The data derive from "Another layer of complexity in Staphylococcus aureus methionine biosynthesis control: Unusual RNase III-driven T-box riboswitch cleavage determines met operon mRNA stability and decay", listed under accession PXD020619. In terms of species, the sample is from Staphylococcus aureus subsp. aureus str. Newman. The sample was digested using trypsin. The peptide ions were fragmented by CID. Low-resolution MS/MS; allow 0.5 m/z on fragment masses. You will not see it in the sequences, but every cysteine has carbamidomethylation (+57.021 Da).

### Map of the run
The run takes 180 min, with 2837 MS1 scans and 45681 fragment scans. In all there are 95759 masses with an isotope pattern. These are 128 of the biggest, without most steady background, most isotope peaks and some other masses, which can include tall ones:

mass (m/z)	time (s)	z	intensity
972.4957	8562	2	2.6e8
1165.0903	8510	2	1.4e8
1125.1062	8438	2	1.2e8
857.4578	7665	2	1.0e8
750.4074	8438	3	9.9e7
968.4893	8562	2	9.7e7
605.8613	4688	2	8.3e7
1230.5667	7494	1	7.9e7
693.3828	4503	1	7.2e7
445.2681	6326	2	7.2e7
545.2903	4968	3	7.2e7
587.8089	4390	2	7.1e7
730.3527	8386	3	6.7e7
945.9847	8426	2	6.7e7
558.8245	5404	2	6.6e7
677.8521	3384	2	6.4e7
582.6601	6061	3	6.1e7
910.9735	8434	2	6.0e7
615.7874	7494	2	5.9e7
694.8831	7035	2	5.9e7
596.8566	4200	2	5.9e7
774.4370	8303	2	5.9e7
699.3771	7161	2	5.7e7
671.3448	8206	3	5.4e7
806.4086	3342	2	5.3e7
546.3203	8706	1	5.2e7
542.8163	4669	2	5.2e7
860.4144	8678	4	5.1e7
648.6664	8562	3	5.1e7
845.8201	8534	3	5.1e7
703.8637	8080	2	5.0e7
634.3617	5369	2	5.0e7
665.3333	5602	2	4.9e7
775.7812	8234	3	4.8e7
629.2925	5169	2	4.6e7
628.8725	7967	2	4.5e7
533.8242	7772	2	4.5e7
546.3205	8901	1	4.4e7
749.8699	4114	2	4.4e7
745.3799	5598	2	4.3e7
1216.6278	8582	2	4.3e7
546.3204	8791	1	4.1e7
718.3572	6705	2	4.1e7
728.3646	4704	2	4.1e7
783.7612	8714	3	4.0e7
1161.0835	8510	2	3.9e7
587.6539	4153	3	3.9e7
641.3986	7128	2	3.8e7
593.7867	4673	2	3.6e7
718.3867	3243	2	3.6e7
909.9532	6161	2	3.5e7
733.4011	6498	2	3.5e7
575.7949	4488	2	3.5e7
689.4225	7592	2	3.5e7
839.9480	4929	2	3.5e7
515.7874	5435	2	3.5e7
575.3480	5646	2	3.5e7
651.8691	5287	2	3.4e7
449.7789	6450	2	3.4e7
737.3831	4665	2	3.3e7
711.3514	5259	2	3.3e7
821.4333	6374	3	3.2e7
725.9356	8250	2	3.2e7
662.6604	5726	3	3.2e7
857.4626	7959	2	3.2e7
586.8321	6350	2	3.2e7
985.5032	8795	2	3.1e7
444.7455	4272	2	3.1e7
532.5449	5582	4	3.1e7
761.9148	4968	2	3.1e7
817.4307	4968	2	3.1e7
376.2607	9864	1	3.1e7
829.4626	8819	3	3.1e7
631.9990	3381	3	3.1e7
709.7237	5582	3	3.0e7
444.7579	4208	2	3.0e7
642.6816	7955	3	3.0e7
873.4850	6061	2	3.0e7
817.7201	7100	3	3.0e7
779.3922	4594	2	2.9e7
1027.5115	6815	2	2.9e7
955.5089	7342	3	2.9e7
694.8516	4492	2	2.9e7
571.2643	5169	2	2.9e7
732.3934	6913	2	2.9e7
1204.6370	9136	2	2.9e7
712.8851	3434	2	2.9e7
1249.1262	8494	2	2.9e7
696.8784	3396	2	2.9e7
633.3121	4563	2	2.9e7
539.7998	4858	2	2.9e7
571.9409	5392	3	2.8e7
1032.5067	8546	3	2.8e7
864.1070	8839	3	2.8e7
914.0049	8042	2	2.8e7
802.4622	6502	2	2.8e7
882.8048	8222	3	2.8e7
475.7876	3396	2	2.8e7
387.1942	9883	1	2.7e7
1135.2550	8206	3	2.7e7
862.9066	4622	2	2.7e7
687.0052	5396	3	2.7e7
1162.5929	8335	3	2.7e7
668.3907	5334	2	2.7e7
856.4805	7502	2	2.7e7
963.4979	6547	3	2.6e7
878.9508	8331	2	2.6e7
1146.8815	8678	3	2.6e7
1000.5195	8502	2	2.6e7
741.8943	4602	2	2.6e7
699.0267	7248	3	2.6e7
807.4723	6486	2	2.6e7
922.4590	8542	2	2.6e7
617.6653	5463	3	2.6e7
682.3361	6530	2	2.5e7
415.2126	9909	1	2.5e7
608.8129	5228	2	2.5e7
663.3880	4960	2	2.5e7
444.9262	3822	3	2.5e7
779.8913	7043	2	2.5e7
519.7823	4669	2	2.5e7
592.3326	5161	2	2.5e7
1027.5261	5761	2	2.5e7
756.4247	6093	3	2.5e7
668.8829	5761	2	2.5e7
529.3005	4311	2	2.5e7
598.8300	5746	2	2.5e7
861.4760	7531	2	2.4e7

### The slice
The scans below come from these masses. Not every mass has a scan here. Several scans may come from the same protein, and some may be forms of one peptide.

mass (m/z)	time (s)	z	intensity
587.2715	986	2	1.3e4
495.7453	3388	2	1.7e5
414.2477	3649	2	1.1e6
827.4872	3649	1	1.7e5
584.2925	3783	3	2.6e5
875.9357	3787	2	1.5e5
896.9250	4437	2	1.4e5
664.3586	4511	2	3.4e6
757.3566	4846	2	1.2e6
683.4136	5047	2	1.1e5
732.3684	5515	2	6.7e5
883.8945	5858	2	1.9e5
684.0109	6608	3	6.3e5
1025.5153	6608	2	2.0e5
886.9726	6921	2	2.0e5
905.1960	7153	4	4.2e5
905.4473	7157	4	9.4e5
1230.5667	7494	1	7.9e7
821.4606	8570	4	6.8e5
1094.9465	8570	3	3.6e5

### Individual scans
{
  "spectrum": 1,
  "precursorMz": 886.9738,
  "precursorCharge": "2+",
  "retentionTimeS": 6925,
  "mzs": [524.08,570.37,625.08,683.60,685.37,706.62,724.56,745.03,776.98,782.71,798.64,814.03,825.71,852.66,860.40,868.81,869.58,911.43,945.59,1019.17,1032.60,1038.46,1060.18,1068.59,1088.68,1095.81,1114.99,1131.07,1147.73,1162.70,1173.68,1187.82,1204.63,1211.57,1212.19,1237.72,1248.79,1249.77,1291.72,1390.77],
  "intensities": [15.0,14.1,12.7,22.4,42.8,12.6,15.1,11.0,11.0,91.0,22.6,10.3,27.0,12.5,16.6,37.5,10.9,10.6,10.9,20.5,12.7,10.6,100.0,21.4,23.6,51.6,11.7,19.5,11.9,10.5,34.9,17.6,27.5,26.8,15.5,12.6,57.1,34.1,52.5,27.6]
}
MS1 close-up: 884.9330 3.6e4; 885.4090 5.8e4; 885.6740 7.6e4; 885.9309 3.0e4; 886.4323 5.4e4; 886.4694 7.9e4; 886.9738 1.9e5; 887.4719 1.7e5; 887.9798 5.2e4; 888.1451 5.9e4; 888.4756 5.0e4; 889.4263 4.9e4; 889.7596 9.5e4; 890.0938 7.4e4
Rank 1: VGLIVSGDSFIGSVEQR[Label:13C(6)15N(4)]
Match probability: 0.99
Alternatives: none found
Interpreted peaks:
y6 685.37
y7 798.64
y8 945.59
y9 1032.60
y10 1147.73
y11 1204.63
y12 1291.72
y13 1390.77
b11 1088.68

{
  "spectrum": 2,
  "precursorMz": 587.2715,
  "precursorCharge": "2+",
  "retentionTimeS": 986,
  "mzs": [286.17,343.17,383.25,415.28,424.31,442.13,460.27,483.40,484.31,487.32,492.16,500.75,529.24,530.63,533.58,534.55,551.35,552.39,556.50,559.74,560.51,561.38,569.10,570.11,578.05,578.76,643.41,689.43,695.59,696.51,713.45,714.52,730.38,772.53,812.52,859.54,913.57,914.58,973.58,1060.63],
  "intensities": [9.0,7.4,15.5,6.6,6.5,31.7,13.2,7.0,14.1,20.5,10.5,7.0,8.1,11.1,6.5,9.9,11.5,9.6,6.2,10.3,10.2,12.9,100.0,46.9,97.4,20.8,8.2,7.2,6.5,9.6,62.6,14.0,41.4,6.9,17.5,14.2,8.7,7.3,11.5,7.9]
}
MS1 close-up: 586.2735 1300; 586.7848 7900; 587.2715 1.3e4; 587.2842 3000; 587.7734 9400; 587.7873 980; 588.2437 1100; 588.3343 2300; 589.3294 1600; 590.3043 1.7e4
Rank 1: LSNESNNETR[Label:13C(6)15N(4)]
Match probability: 0.99
Alternatives: none found
Interpreted peaks:
y2 286.17
y3 415.28
y4 529.24
y5 643.41
y6 730.38
y7 859.54
y8 973.58
y8 2+ 487.32
y9 1060.63
precursor-H2O 2+ 578.05

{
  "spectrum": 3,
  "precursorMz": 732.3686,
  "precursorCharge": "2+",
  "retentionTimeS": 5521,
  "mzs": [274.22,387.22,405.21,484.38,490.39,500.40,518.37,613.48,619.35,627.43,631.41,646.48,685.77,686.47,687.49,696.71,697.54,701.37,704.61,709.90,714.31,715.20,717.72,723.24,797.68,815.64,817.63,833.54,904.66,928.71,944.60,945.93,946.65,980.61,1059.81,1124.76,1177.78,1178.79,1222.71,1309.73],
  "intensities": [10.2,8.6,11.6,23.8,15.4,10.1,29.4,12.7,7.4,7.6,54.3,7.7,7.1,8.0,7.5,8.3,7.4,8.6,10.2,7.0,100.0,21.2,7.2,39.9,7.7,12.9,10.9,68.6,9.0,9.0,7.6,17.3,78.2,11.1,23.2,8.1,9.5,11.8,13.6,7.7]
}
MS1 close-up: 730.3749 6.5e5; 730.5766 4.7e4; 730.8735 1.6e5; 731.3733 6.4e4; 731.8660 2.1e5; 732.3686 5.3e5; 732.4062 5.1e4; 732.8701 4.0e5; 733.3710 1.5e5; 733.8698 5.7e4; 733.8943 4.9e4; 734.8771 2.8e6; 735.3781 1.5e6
Rank 1: SDAMILTTFNQSK[Label:13C(6)15N(2)]
Match probability: 0.99
Alternatives: none found
Interpreted peaks:
y4 484.38
y7 833.54
y8 946.65
y9 1059.81
b3 274.22
b4 405.21
b5 518.37
b9 980.61
b11 1222.71
b12 1309.73
y8-H2O 928.71
b4-H2O 387.22
b5-H2O 500.40
a5 490.39
y5-H2O or b6-H2O 613.48
y5 or b6 631.41
b8-H2O or y7-H2O 815.64
precursor-H2O 2+ 723.24

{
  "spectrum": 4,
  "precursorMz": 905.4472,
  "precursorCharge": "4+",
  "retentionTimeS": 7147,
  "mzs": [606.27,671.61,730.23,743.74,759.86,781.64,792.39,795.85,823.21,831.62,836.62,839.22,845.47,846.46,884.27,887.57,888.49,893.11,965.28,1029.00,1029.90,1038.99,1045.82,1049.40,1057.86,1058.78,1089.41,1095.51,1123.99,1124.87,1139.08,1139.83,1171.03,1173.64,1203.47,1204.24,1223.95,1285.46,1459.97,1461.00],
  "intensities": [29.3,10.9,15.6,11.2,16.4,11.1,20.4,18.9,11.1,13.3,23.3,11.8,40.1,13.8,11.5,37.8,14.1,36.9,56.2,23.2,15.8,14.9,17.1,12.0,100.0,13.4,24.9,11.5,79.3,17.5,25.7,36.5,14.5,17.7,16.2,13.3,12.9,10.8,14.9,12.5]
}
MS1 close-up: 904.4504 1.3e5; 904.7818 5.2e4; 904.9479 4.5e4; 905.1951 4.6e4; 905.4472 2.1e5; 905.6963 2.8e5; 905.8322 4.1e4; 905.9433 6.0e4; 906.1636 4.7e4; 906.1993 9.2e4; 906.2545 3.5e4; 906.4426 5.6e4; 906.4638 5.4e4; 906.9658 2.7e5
Rank 1: YHDADATAFGYEYGQIPQM[Oxidation]PVAFQSSKPLIEK picked at isotope +1
Match probability: 0.75
Alternatives: YHDADATAFGYEYGQIPQMPVAFQSSKP[Oxidation]LIEK picked at isotope +1, 0.05; something else, 0.20
Interpreted peaks for the leading candidate:
y16 3+ 606.27
y17 2+ 965.28
y18 2+ 1029.00
y19 2+ 1057.86
y20 2+ 1139.08
y20 3+ 759.86
y21 2+ 1203.47
y22 2+ 1285.46
b10 1049.40
b12 2+ 671.61
b14 2+ 781.64
b16-H2O 2+ 893.11
b8 or b15 2+ 845.47

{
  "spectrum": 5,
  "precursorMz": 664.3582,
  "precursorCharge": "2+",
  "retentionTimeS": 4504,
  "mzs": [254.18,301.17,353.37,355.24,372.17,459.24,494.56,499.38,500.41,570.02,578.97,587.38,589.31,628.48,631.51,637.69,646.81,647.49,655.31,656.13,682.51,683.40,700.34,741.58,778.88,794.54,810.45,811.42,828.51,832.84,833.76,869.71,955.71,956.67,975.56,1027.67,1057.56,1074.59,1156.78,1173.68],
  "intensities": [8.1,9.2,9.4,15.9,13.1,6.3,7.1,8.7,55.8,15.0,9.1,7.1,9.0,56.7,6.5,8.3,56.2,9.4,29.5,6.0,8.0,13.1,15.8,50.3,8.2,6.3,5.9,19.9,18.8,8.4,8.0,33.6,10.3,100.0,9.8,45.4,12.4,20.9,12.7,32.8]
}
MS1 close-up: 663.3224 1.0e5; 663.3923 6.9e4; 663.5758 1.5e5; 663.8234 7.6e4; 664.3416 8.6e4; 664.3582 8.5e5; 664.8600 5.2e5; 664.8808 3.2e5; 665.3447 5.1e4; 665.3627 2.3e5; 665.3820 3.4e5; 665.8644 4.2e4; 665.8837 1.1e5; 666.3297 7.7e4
Rank 1: GNEASQLQFVVK[Label:13C(6)15N(2)]
Match probability: 0.99
Alternatives: none found
Interpreted peaks:
y2 254.18
y3 353.37
y4 500.41
y5 628.48
y6 741.58
y7 869.71
y8 956.67
y9 1027.67
y10 1156.78
y10 2+ 578.97
b3 301.17
b4 372.17
b5 459.24
b6 587.38
b7 700.34
b8 828.51
b9 975.56
b10 1074.59
b11 1173.68
y10-H2O 2+ 570.02
b4-NH3 355.24
b7-H2O 682.51
b7-NH3 683.40
b8-H2O 810.45
b8-NH3 811.42
b10-NH3 1057.56
precursor-H2O 2+ 655.31

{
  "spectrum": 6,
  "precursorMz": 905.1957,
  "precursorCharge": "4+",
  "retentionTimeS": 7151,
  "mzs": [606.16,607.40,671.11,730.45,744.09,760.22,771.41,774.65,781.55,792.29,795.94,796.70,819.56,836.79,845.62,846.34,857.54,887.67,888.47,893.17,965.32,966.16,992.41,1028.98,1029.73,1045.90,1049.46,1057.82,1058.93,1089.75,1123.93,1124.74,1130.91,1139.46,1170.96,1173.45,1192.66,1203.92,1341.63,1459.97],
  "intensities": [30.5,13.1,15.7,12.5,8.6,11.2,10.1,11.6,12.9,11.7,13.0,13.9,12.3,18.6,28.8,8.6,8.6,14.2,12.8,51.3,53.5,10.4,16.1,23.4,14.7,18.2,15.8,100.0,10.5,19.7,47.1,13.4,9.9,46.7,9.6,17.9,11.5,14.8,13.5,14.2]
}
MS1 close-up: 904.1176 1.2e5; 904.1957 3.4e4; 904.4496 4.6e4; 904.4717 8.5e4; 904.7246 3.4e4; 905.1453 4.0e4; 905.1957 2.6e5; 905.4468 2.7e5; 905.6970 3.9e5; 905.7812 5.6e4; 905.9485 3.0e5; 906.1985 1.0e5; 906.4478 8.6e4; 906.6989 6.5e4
Rank 1: YHDADATAFGYEYGQIPQMPVAFQSSK[Label:13C(6)15N(2)]PLIEK[Label:13C(6)15N(2)]
Match probability: 0.90
Alternatives: none found
Interpreted peaks:
y9 1045.90
y10 1192.66
y13 1459.97
y16 3+ 606.16
y17 2+ 965.32
y19 2+ 1057.82
y20 2+ 1139.46
y20 3+ 760.22
y21 2+ 1203.92
y22 3+ 857.54
b9 992.41
b10 1049.46
b12 1341.63
b14 2+ 781.55
b16-H2O 2+ 893.17
b15 2+ or b8 845.62

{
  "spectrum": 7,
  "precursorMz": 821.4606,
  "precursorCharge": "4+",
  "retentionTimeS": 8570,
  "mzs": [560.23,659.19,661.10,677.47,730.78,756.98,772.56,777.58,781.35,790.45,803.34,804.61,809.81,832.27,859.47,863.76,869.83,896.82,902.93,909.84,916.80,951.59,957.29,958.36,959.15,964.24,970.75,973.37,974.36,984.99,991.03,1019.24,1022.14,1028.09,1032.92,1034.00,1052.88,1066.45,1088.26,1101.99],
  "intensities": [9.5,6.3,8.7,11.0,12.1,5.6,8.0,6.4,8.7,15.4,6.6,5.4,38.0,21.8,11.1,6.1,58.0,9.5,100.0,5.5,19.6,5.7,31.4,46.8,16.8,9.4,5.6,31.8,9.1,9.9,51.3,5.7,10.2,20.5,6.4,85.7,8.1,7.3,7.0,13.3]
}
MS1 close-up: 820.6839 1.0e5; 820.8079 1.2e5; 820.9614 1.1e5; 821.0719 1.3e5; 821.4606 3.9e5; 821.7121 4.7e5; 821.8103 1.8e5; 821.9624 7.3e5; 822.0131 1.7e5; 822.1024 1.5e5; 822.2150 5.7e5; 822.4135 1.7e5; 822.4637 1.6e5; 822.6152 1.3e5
Rank 1: AIETYVLPQHSVIDVGTGSGILSIASHLIGVK[Label:13C(6)15N(2)]
Match probability: 0.99
Alternatives: none found
Interpreted peaks:
y15 2+ 730.78
y16 2+ 781.35
y17 2+ 809.81
y19 2+ 916.80
y20 2+ 973.37
y22 2+ 1066.45
y23 3+ 756.98
y26 3+ 869.83
y27 3+ 902.93
y28 3+ 957.29
y30 3+ 1034.00
b6 677.47
b7 790.45
y20-H2O 2+ 964.24
b5-H2O 560.23
y18 2+ or a8 859.47

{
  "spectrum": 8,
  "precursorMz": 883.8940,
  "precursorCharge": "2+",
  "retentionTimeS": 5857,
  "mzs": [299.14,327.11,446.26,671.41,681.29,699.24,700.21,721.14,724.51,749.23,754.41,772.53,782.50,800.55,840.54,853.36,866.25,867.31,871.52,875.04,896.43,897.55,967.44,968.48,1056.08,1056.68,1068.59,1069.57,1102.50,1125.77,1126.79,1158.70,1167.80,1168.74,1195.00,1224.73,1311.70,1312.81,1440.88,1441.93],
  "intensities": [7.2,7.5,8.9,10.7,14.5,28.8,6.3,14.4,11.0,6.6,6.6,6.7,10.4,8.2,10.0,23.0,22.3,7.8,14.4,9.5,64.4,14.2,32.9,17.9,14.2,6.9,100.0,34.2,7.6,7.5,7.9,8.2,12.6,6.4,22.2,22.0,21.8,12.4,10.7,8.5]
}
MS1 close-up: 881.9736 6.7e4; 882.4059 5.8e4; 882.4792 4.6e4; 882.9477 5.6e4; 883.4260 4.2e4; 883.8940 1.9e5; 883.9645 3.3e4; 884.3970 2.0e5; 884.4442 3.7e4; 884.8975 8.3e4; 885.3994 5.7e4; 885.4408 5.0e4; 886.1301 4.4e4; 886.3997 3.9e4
Rank 1: YYESGVTAGDFMGAYK[Label:13C(6)15N(2)]
Match probability: 0.99
Alternatives: none found
Interpreted peaks:
y4 446.26
y6 724.51
y8 896.43
y9 967.44
y10 1068.59
y11 1167.80
y12 1224.73
y13 1311.70
y14 1440.88
y14 2+ 721.14
b2 327.11
b6 699.24
b7 800.55
b8 871.52
b6-H2O 681.29
b7-H2O 782.50
b8-H2O 853.36
a2 299.14
a6 671.41
a7 772.53
precursor-H2O 2+ 875.04
b6 M+1 700.21
y8 M+1 897.55
y9 M+1 968.48
y10 M+1 1069.57
y11 M+1 1168.74
y13 M+1 1312.81
y14 M+1 1441.93

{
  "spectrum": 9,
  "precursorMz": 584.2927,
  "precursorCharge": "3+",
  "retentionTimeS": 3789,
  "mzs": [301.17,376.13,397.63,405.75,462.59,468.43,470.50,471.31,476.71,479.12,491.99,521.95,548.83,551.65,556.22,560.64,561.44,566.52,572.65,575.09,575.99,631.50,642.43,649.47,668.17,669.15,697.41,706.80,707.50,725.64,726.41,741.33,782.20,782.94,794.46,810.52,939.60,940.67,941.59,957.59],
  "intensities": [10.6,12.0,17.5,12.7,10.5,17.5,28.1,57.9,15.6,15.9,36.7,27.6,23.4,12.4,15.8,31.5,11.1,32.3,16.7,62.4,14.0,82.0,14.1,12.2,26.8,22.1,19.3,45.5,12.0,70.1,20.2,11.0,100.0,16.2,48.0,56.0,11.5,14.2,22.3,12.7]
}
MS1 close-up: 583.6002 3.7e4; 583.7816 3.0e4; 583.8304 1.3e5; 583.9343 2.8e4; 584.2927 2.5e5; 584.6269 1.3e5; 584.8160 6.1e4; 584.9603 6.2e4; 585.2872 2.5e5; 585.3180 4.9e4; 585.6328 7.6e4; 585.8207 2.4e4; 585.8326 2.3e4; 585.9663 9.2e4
Rank 1: TK[Label:13C(6)15N(2)]EADSGIFYYQNAK[Label:13C(6)15N(2)]
Match probability: 0.99
Alternatives: none found
Interpreted peaks:
y4 468.43
y5 631.50
y6 794.46
y7 941.59
y7 2+ 471.31
b7 697.41
b8 810.52
b8 2+ 405.75
b9 957.59
b10 2+ 560.64
b11 2+ 642.43
b12 2+ 706.80
b9-H2O 939.60
b9-H2O 2+ 470.50

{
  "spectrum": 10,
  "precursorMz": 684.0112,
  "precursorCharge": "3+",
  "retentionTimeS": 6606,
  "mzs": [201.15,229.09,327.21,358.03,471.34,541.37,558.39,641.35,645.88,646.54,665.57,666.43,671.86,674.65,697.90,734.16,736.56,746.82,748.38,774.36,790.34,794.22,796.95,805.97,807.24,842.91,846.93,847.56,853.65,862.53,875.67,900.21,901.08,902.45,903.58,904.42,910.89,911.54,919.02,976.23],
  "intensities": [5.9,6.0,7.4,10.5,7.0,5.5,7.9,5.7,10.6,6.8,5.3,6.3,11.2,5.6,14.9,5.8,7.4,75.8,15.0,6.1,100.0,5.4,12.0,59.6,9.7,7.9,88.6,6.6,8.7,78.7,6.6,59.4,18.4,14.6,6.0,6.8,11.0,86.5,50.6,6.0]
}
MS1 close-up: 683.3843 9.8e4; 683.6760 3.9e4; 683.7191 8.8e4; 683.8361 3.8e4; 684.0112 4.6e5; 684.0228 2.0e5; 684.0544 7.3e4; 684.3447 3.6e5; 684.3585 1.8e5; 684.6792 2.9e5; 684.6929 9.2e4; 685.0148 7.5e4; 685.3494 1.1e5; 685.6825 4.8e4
Rank 1: DLELSPINDK[Label:13C(6)15N(2)]NDFLDQR[Label:13C(6)15N(4)]
Match probability: 0.90
Alternatives: none found
Interpreted peaks:
y4 541.37
y12 2+ 746.82
y13 2+ 790.34
y14 2+ 846.93
y15 2+ 911.54
y16 3+ 645.88
b2 229.09
b3 358.03
b4 471.34
b5 558.39
y15-H2O 2+ 902.45
a2 201.15

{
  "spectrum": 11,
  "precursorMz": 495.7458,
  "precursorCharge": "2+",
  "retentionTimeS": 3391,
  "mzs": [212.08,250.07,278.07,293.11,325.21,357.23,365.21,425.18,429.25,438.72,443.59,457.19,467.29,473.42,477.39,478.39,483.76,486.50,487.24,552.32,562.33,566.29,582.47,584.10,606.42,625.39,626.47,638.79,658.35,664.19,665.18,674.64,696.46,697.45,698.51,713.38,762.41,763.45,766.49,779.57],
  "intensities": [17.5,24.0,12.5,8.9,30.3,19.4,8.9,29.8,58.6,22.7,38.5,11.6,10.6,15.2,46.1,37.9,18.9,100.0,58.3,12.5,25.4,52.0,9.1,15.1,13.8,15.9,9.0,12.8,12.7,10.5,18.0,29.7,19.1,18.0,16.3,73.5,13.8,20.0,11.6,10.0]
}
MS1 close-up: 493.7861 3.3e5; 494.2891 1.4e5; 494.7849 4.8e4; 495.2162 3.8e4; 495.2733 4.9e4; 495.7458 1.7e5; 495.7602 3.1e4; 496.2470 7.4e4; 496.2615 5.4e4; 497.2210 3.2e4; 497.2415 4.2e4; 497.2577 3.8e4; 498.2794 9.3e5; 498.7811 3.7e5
Rank 1: NYFHPFR[Label:13C(6)15N(4)]
Match probability: 0.98
Alternatives: none found
Interpreted peaks:
y3 429.25
y4 566.29
y5 713.38
y5 2+ 357.23
y6 2+ 438.72
b2 278.07
b3 425.18
b4 562.33
a2 250.07
precursor-H2O 2+ 486.50

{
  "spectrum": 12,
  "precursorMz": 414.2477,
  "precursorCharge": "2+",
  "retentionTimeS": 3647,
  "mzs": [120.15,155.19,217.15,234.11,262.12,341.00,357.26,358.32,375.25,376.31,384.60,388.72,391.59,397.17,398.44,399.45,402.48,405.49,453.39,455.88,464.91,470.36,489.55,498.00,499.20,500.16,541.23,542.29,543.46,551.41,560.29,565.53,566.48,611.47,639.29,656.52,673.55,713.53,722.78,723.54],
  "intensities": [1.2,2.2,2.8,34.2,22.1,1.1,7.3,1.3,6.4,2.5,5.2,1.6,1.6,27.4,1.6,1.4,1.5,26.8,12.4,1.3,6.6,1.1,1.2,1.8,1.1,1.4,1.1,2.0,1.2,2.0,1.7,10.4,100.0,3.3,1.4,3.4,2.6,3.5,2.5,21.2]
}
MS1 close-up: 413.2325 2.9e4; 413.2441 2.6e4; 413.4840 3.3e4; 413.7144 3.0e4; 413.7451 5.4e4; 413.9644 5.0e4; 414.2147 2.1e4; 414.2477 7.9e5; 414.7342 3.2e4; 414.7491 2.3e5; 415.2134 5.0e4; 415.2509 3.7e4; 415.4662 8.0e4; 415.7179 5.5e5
Rank 1: NFINAIK[Label:13C(6)15N(2)]
Match probability: 0.99
Alternatives: none found
Interpreted peaks:
y1 155.19
y4 453.39
y5 566.48
y6 713.53
b2 262.12
b3 375.25
b6 673.55
b3-H2O 357.26
b6-NH3 656.52
a2 234.11
precursor-H2O 2+ 405.49

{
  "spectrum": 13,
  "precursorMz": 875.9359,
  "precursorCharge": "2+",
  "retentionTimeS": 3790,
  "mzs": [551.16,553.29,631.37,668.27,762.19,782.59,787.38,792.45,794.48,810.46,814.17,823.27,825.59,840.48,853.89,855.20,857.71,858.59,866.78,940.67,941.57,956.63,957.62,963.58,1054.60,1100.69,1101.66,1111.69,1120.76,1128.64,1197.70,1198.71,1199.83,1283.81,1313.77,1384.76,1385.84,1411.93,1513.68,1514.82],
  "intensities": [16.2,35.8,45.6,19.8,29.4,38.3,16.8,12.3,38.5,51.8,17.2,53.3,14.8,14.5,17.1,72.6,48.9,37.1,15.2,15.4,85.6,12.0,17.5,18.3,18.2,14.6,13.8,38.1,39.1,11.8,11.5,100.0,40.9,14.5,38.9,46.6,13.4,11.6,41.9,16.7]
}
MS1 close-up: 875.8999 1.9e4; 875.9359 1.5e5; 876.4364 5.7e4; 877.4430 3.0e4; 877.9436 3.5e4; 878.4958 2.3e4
The same neutral mass as scan 9, at another charge and at about the same time. Recurring here: scan 9's b8, b9, y5, y6 and y7.
Rank 1: TK[Label:13C(6)15N(2)]EADSGIFYYQNAK[Label:13C(6)15N(2)]
Match probability: 0.99
Alternatives: none found
Interpreted peaks:
y5 631.37
y6 794.48
y7 941.57
y8 1054.60
y9 1111.69
y10 1198.71
y11 1313.77
y12 1384.76
y13 1513.68
y14 2+ 825.59
b5 553.29
b8 810.46
b9 957.62
b10 1120.76
b11 1283.81
b8-H2O 792.45
precursor-H2O 2+ 866.78
y10 M+1 1199.83
y12 M+1 1385.84
y13 M+1 1514.82

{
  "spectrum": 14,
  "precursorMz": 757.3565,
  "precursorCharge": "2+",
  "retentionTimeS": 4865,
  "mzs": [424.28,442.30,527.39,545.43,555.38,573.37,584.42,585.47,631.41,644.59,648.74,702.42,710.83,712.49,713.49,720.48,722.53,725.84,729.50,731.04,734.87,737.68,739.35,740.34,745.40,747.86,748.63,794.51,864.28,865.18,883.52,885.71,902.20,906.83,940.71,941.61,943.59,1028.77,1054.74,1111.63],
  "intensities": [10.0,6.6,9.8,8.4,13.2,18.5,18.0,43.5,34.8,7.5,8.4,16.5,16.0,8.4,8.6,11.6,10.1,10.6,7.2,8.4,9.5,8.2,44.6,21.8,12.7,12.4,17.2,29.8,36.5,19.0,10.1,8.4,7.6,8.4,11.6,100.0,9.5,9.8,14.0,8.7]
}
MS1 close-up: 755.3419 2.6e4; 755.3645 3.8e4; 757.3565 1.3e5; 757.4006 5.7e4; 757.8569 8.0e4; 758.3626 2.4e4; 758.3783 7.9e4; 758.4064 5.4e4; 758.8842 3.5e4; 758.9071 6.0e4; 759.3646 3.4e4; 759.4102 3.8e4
Against scan 9, this peptide measures about 237.16 Da lighter. Shared peaks include scan 9's y5, y6 and y7. Shifted by that mass: scan 9's b8 to 573.37 (b6 here), b9 to 720.48 (b7 here).
Rank 1: EADSGIFYYQNAK[Label:13C(6)15N(2)]
Match probability: 0.90
Alternatives: none found
Interpreted peaks:
y5 631.41
y6 794.51
y7 941.61
y8 1054.74
y9 1111.63
b6 573.37
b7 720.48
b8 883.52
b5-H2O 442.30
b6-H2O 555.38
b7-H2O 702.42
precursor-H2O 2+ 748.63

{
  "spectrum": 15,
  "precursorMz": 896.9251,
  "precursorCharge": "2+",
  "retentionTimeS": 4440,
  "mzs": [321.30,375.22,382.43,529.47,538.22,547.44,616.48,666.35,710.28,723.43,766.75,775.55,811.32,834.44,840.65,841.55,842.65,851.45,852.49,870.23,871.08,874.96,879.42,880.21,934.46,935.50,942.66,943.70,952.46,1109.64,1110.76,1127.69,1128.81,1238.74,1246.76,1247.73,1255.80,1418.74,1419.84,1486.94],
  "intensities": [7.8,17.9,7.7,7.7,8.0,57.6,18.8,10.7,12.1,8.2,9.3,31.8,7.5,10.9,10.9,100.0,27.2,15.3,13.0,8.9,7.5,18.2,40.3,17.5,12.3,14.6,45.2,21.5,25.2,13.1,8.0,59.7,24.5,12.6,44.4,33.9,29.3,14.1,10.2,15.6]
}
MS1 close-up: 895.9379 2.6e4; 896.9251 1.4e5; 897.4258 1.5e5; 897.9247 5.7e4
Rank 1: NEMYQGQTPQSFNIK[Label:13C(6)15N(2)]
Match probability: 0.99
Alternatives: none found
Interpreted peaks:
y3 382.43
y4 529.47
y5 616.48
y7 841.55
y8 942.66
y10 1127.69
y11 1255.80
y12 1418.74
y12 2+ 710.28
y13 2+ 775.55
b3 375.22
b4 538.22
b5 666.35
b6 723.43
b7 851.45
b8 952.46
y10-H2O 1109.64
y11-NH3 1238.74
b7-NH3 834.44
b8-H2O 934.46
b8-NH3 935.50
y7 M+1 842.65
y8 M+1 943.70
y10 M+1 1128.81
y12 M+1 1419.84

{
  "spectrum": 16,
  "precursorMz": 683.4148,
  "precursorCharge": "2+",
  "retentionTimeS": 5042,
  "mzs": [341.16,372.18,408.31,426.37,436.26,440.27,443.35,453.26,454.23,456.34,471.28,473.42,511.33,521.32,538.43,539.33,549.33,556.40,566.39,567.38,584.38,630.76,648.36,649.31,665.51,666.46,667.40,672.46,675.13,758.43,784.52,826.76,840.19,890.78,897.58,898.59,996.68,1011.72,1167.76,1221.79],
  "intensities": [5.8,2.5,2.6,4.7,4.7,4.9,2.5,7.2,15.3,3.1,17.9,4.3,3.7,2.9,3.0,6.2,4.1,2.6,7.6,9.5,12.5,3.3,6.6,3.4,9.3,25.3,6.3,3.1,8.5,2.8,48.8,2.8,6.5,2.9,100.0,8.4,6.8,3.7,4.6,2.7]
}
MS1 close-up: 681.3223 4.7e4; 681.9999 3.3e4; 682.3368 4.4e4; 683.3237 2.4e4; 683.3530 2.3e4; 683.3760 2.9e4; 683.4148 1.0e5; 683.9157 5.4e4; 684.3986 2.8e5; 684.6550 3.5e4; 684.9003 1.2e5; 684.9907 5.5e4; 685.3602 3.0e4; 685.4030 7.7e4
Rank 1: unassigned

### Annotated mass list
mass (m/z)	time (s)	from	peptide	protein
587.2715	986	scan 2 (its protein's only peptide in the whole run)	LSNESNNETR[Label:13C(6)15N(4)]	Uncharacterized protein (A0A0H3KFQ1) (rests on one peptide)
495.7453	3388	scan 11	NYFHPFR[Label:13C(6)15N(4)]	prmA
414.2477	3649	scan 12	NFINAIK[Label:13C(6)15N(2)]	isaB
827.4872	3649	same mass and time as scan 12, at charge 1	NFINAIK[Label:13C(6)15N(2)]	isaB
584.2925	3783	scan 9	TK[Label:13C(6)15N(2)]EADSGIFYYQNAK[Label:13C(6)15N(2)]	isaB
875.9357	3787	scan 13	TK[Label:13C(6)15N(2)]EADSGIFYYQNAK[Label:13C(6)15N(2)]	isaB
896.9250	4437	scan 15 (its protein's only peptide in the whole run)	NEMYQGQTPQSFNIK[Label:13C(6)15N(2)]	tarI2 (rests on one peptide)
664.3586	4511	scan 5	GNEASQLQFVVK[Label:13C(6)15N(2)]	isaB
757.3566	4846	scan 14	EADSGIFYYQNAK[Label:13C(6)15N(2)]	isaB
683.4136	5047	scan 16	unknown	-
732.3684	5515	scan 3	SDAMILTTFNQSK[Label:13C(6)15N(2)]	Uncharacterized protein (A0A0H3K807)
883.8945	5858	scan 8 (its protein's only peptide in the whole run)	YYESGVTAGDFMGAYK[Label:13C(6)15N(2)]	NWMN_0963 (rests on one peptide)
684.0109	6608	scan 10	DLELSPINDK[Label:13C(6)15N(2)]NDFLDQR[Label:13C(6)15N(4)]	Uncharacterized protein (A0A0H3K807)
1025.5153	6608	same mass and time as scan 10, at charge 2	DLELSPINDK[Label:13C(6)15N(2)]NDFLDQR[Label:13C(6)15N(4)]	Uncharacterized protein (A0A0H3K807)
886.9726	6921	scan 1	VGLIVSGDSFIGSVEQR[Label:13C(6)15N(4)]	mtnN
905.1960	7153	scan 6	YHDADATAFGYEYGQIPQMPVAFQSSK[Label:13C(6)15N(2)]PLIEK[Label:13C(6)15N(2)]	mtnN
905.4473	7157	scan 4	YHDADATAFGYEYGQIPQM[Oxidation]PVAFQSSKPLIEK picked at isotope +1 (uncertain)	mtnN, if the peptide is right
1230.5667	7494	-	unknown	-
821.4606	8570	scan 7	AIETYVLPQHSVIDVGTGSGILSIASHLIGVK[Label:13C(6)15N(2)]	prmA
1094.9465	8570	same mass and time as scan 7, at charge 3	AIETYVLPQHSVIDVGTGSGILSIASHLIGVK[Label:13C(6)15N(2)]	prmA

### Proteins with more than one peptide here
- Scans 1 and 6: 2 peptides of 5'-methylthioadenosine/S-adenosylhomocysteine nucleosidase (mtnN, A6QHE1). These scans cover residues 96-127 and 141-157 of its 228 residues. Scan 4 may belong here too.
- Scans 3 and 10: 2 peptides of Uncharacterized protein (NWMN_0925, A0A0H3K807). These scans cover residues 87-99 and 310-326 of its 405 residues.
- Scans 5, 9, 12, 13 and 14: 4 peptides of Immunodominant staphylococcal antigen B (isaB, Q9LAB5). These scans cover residues 59-65, 99-110 and 133-147 of its 175 residues.
- Scans 7 and 11: 2 peptides of Ribosomal protein L11 methyltransferase (prmA, A6QHC1). These scans cover residues 114-120 and 166-197 of its 312 residues.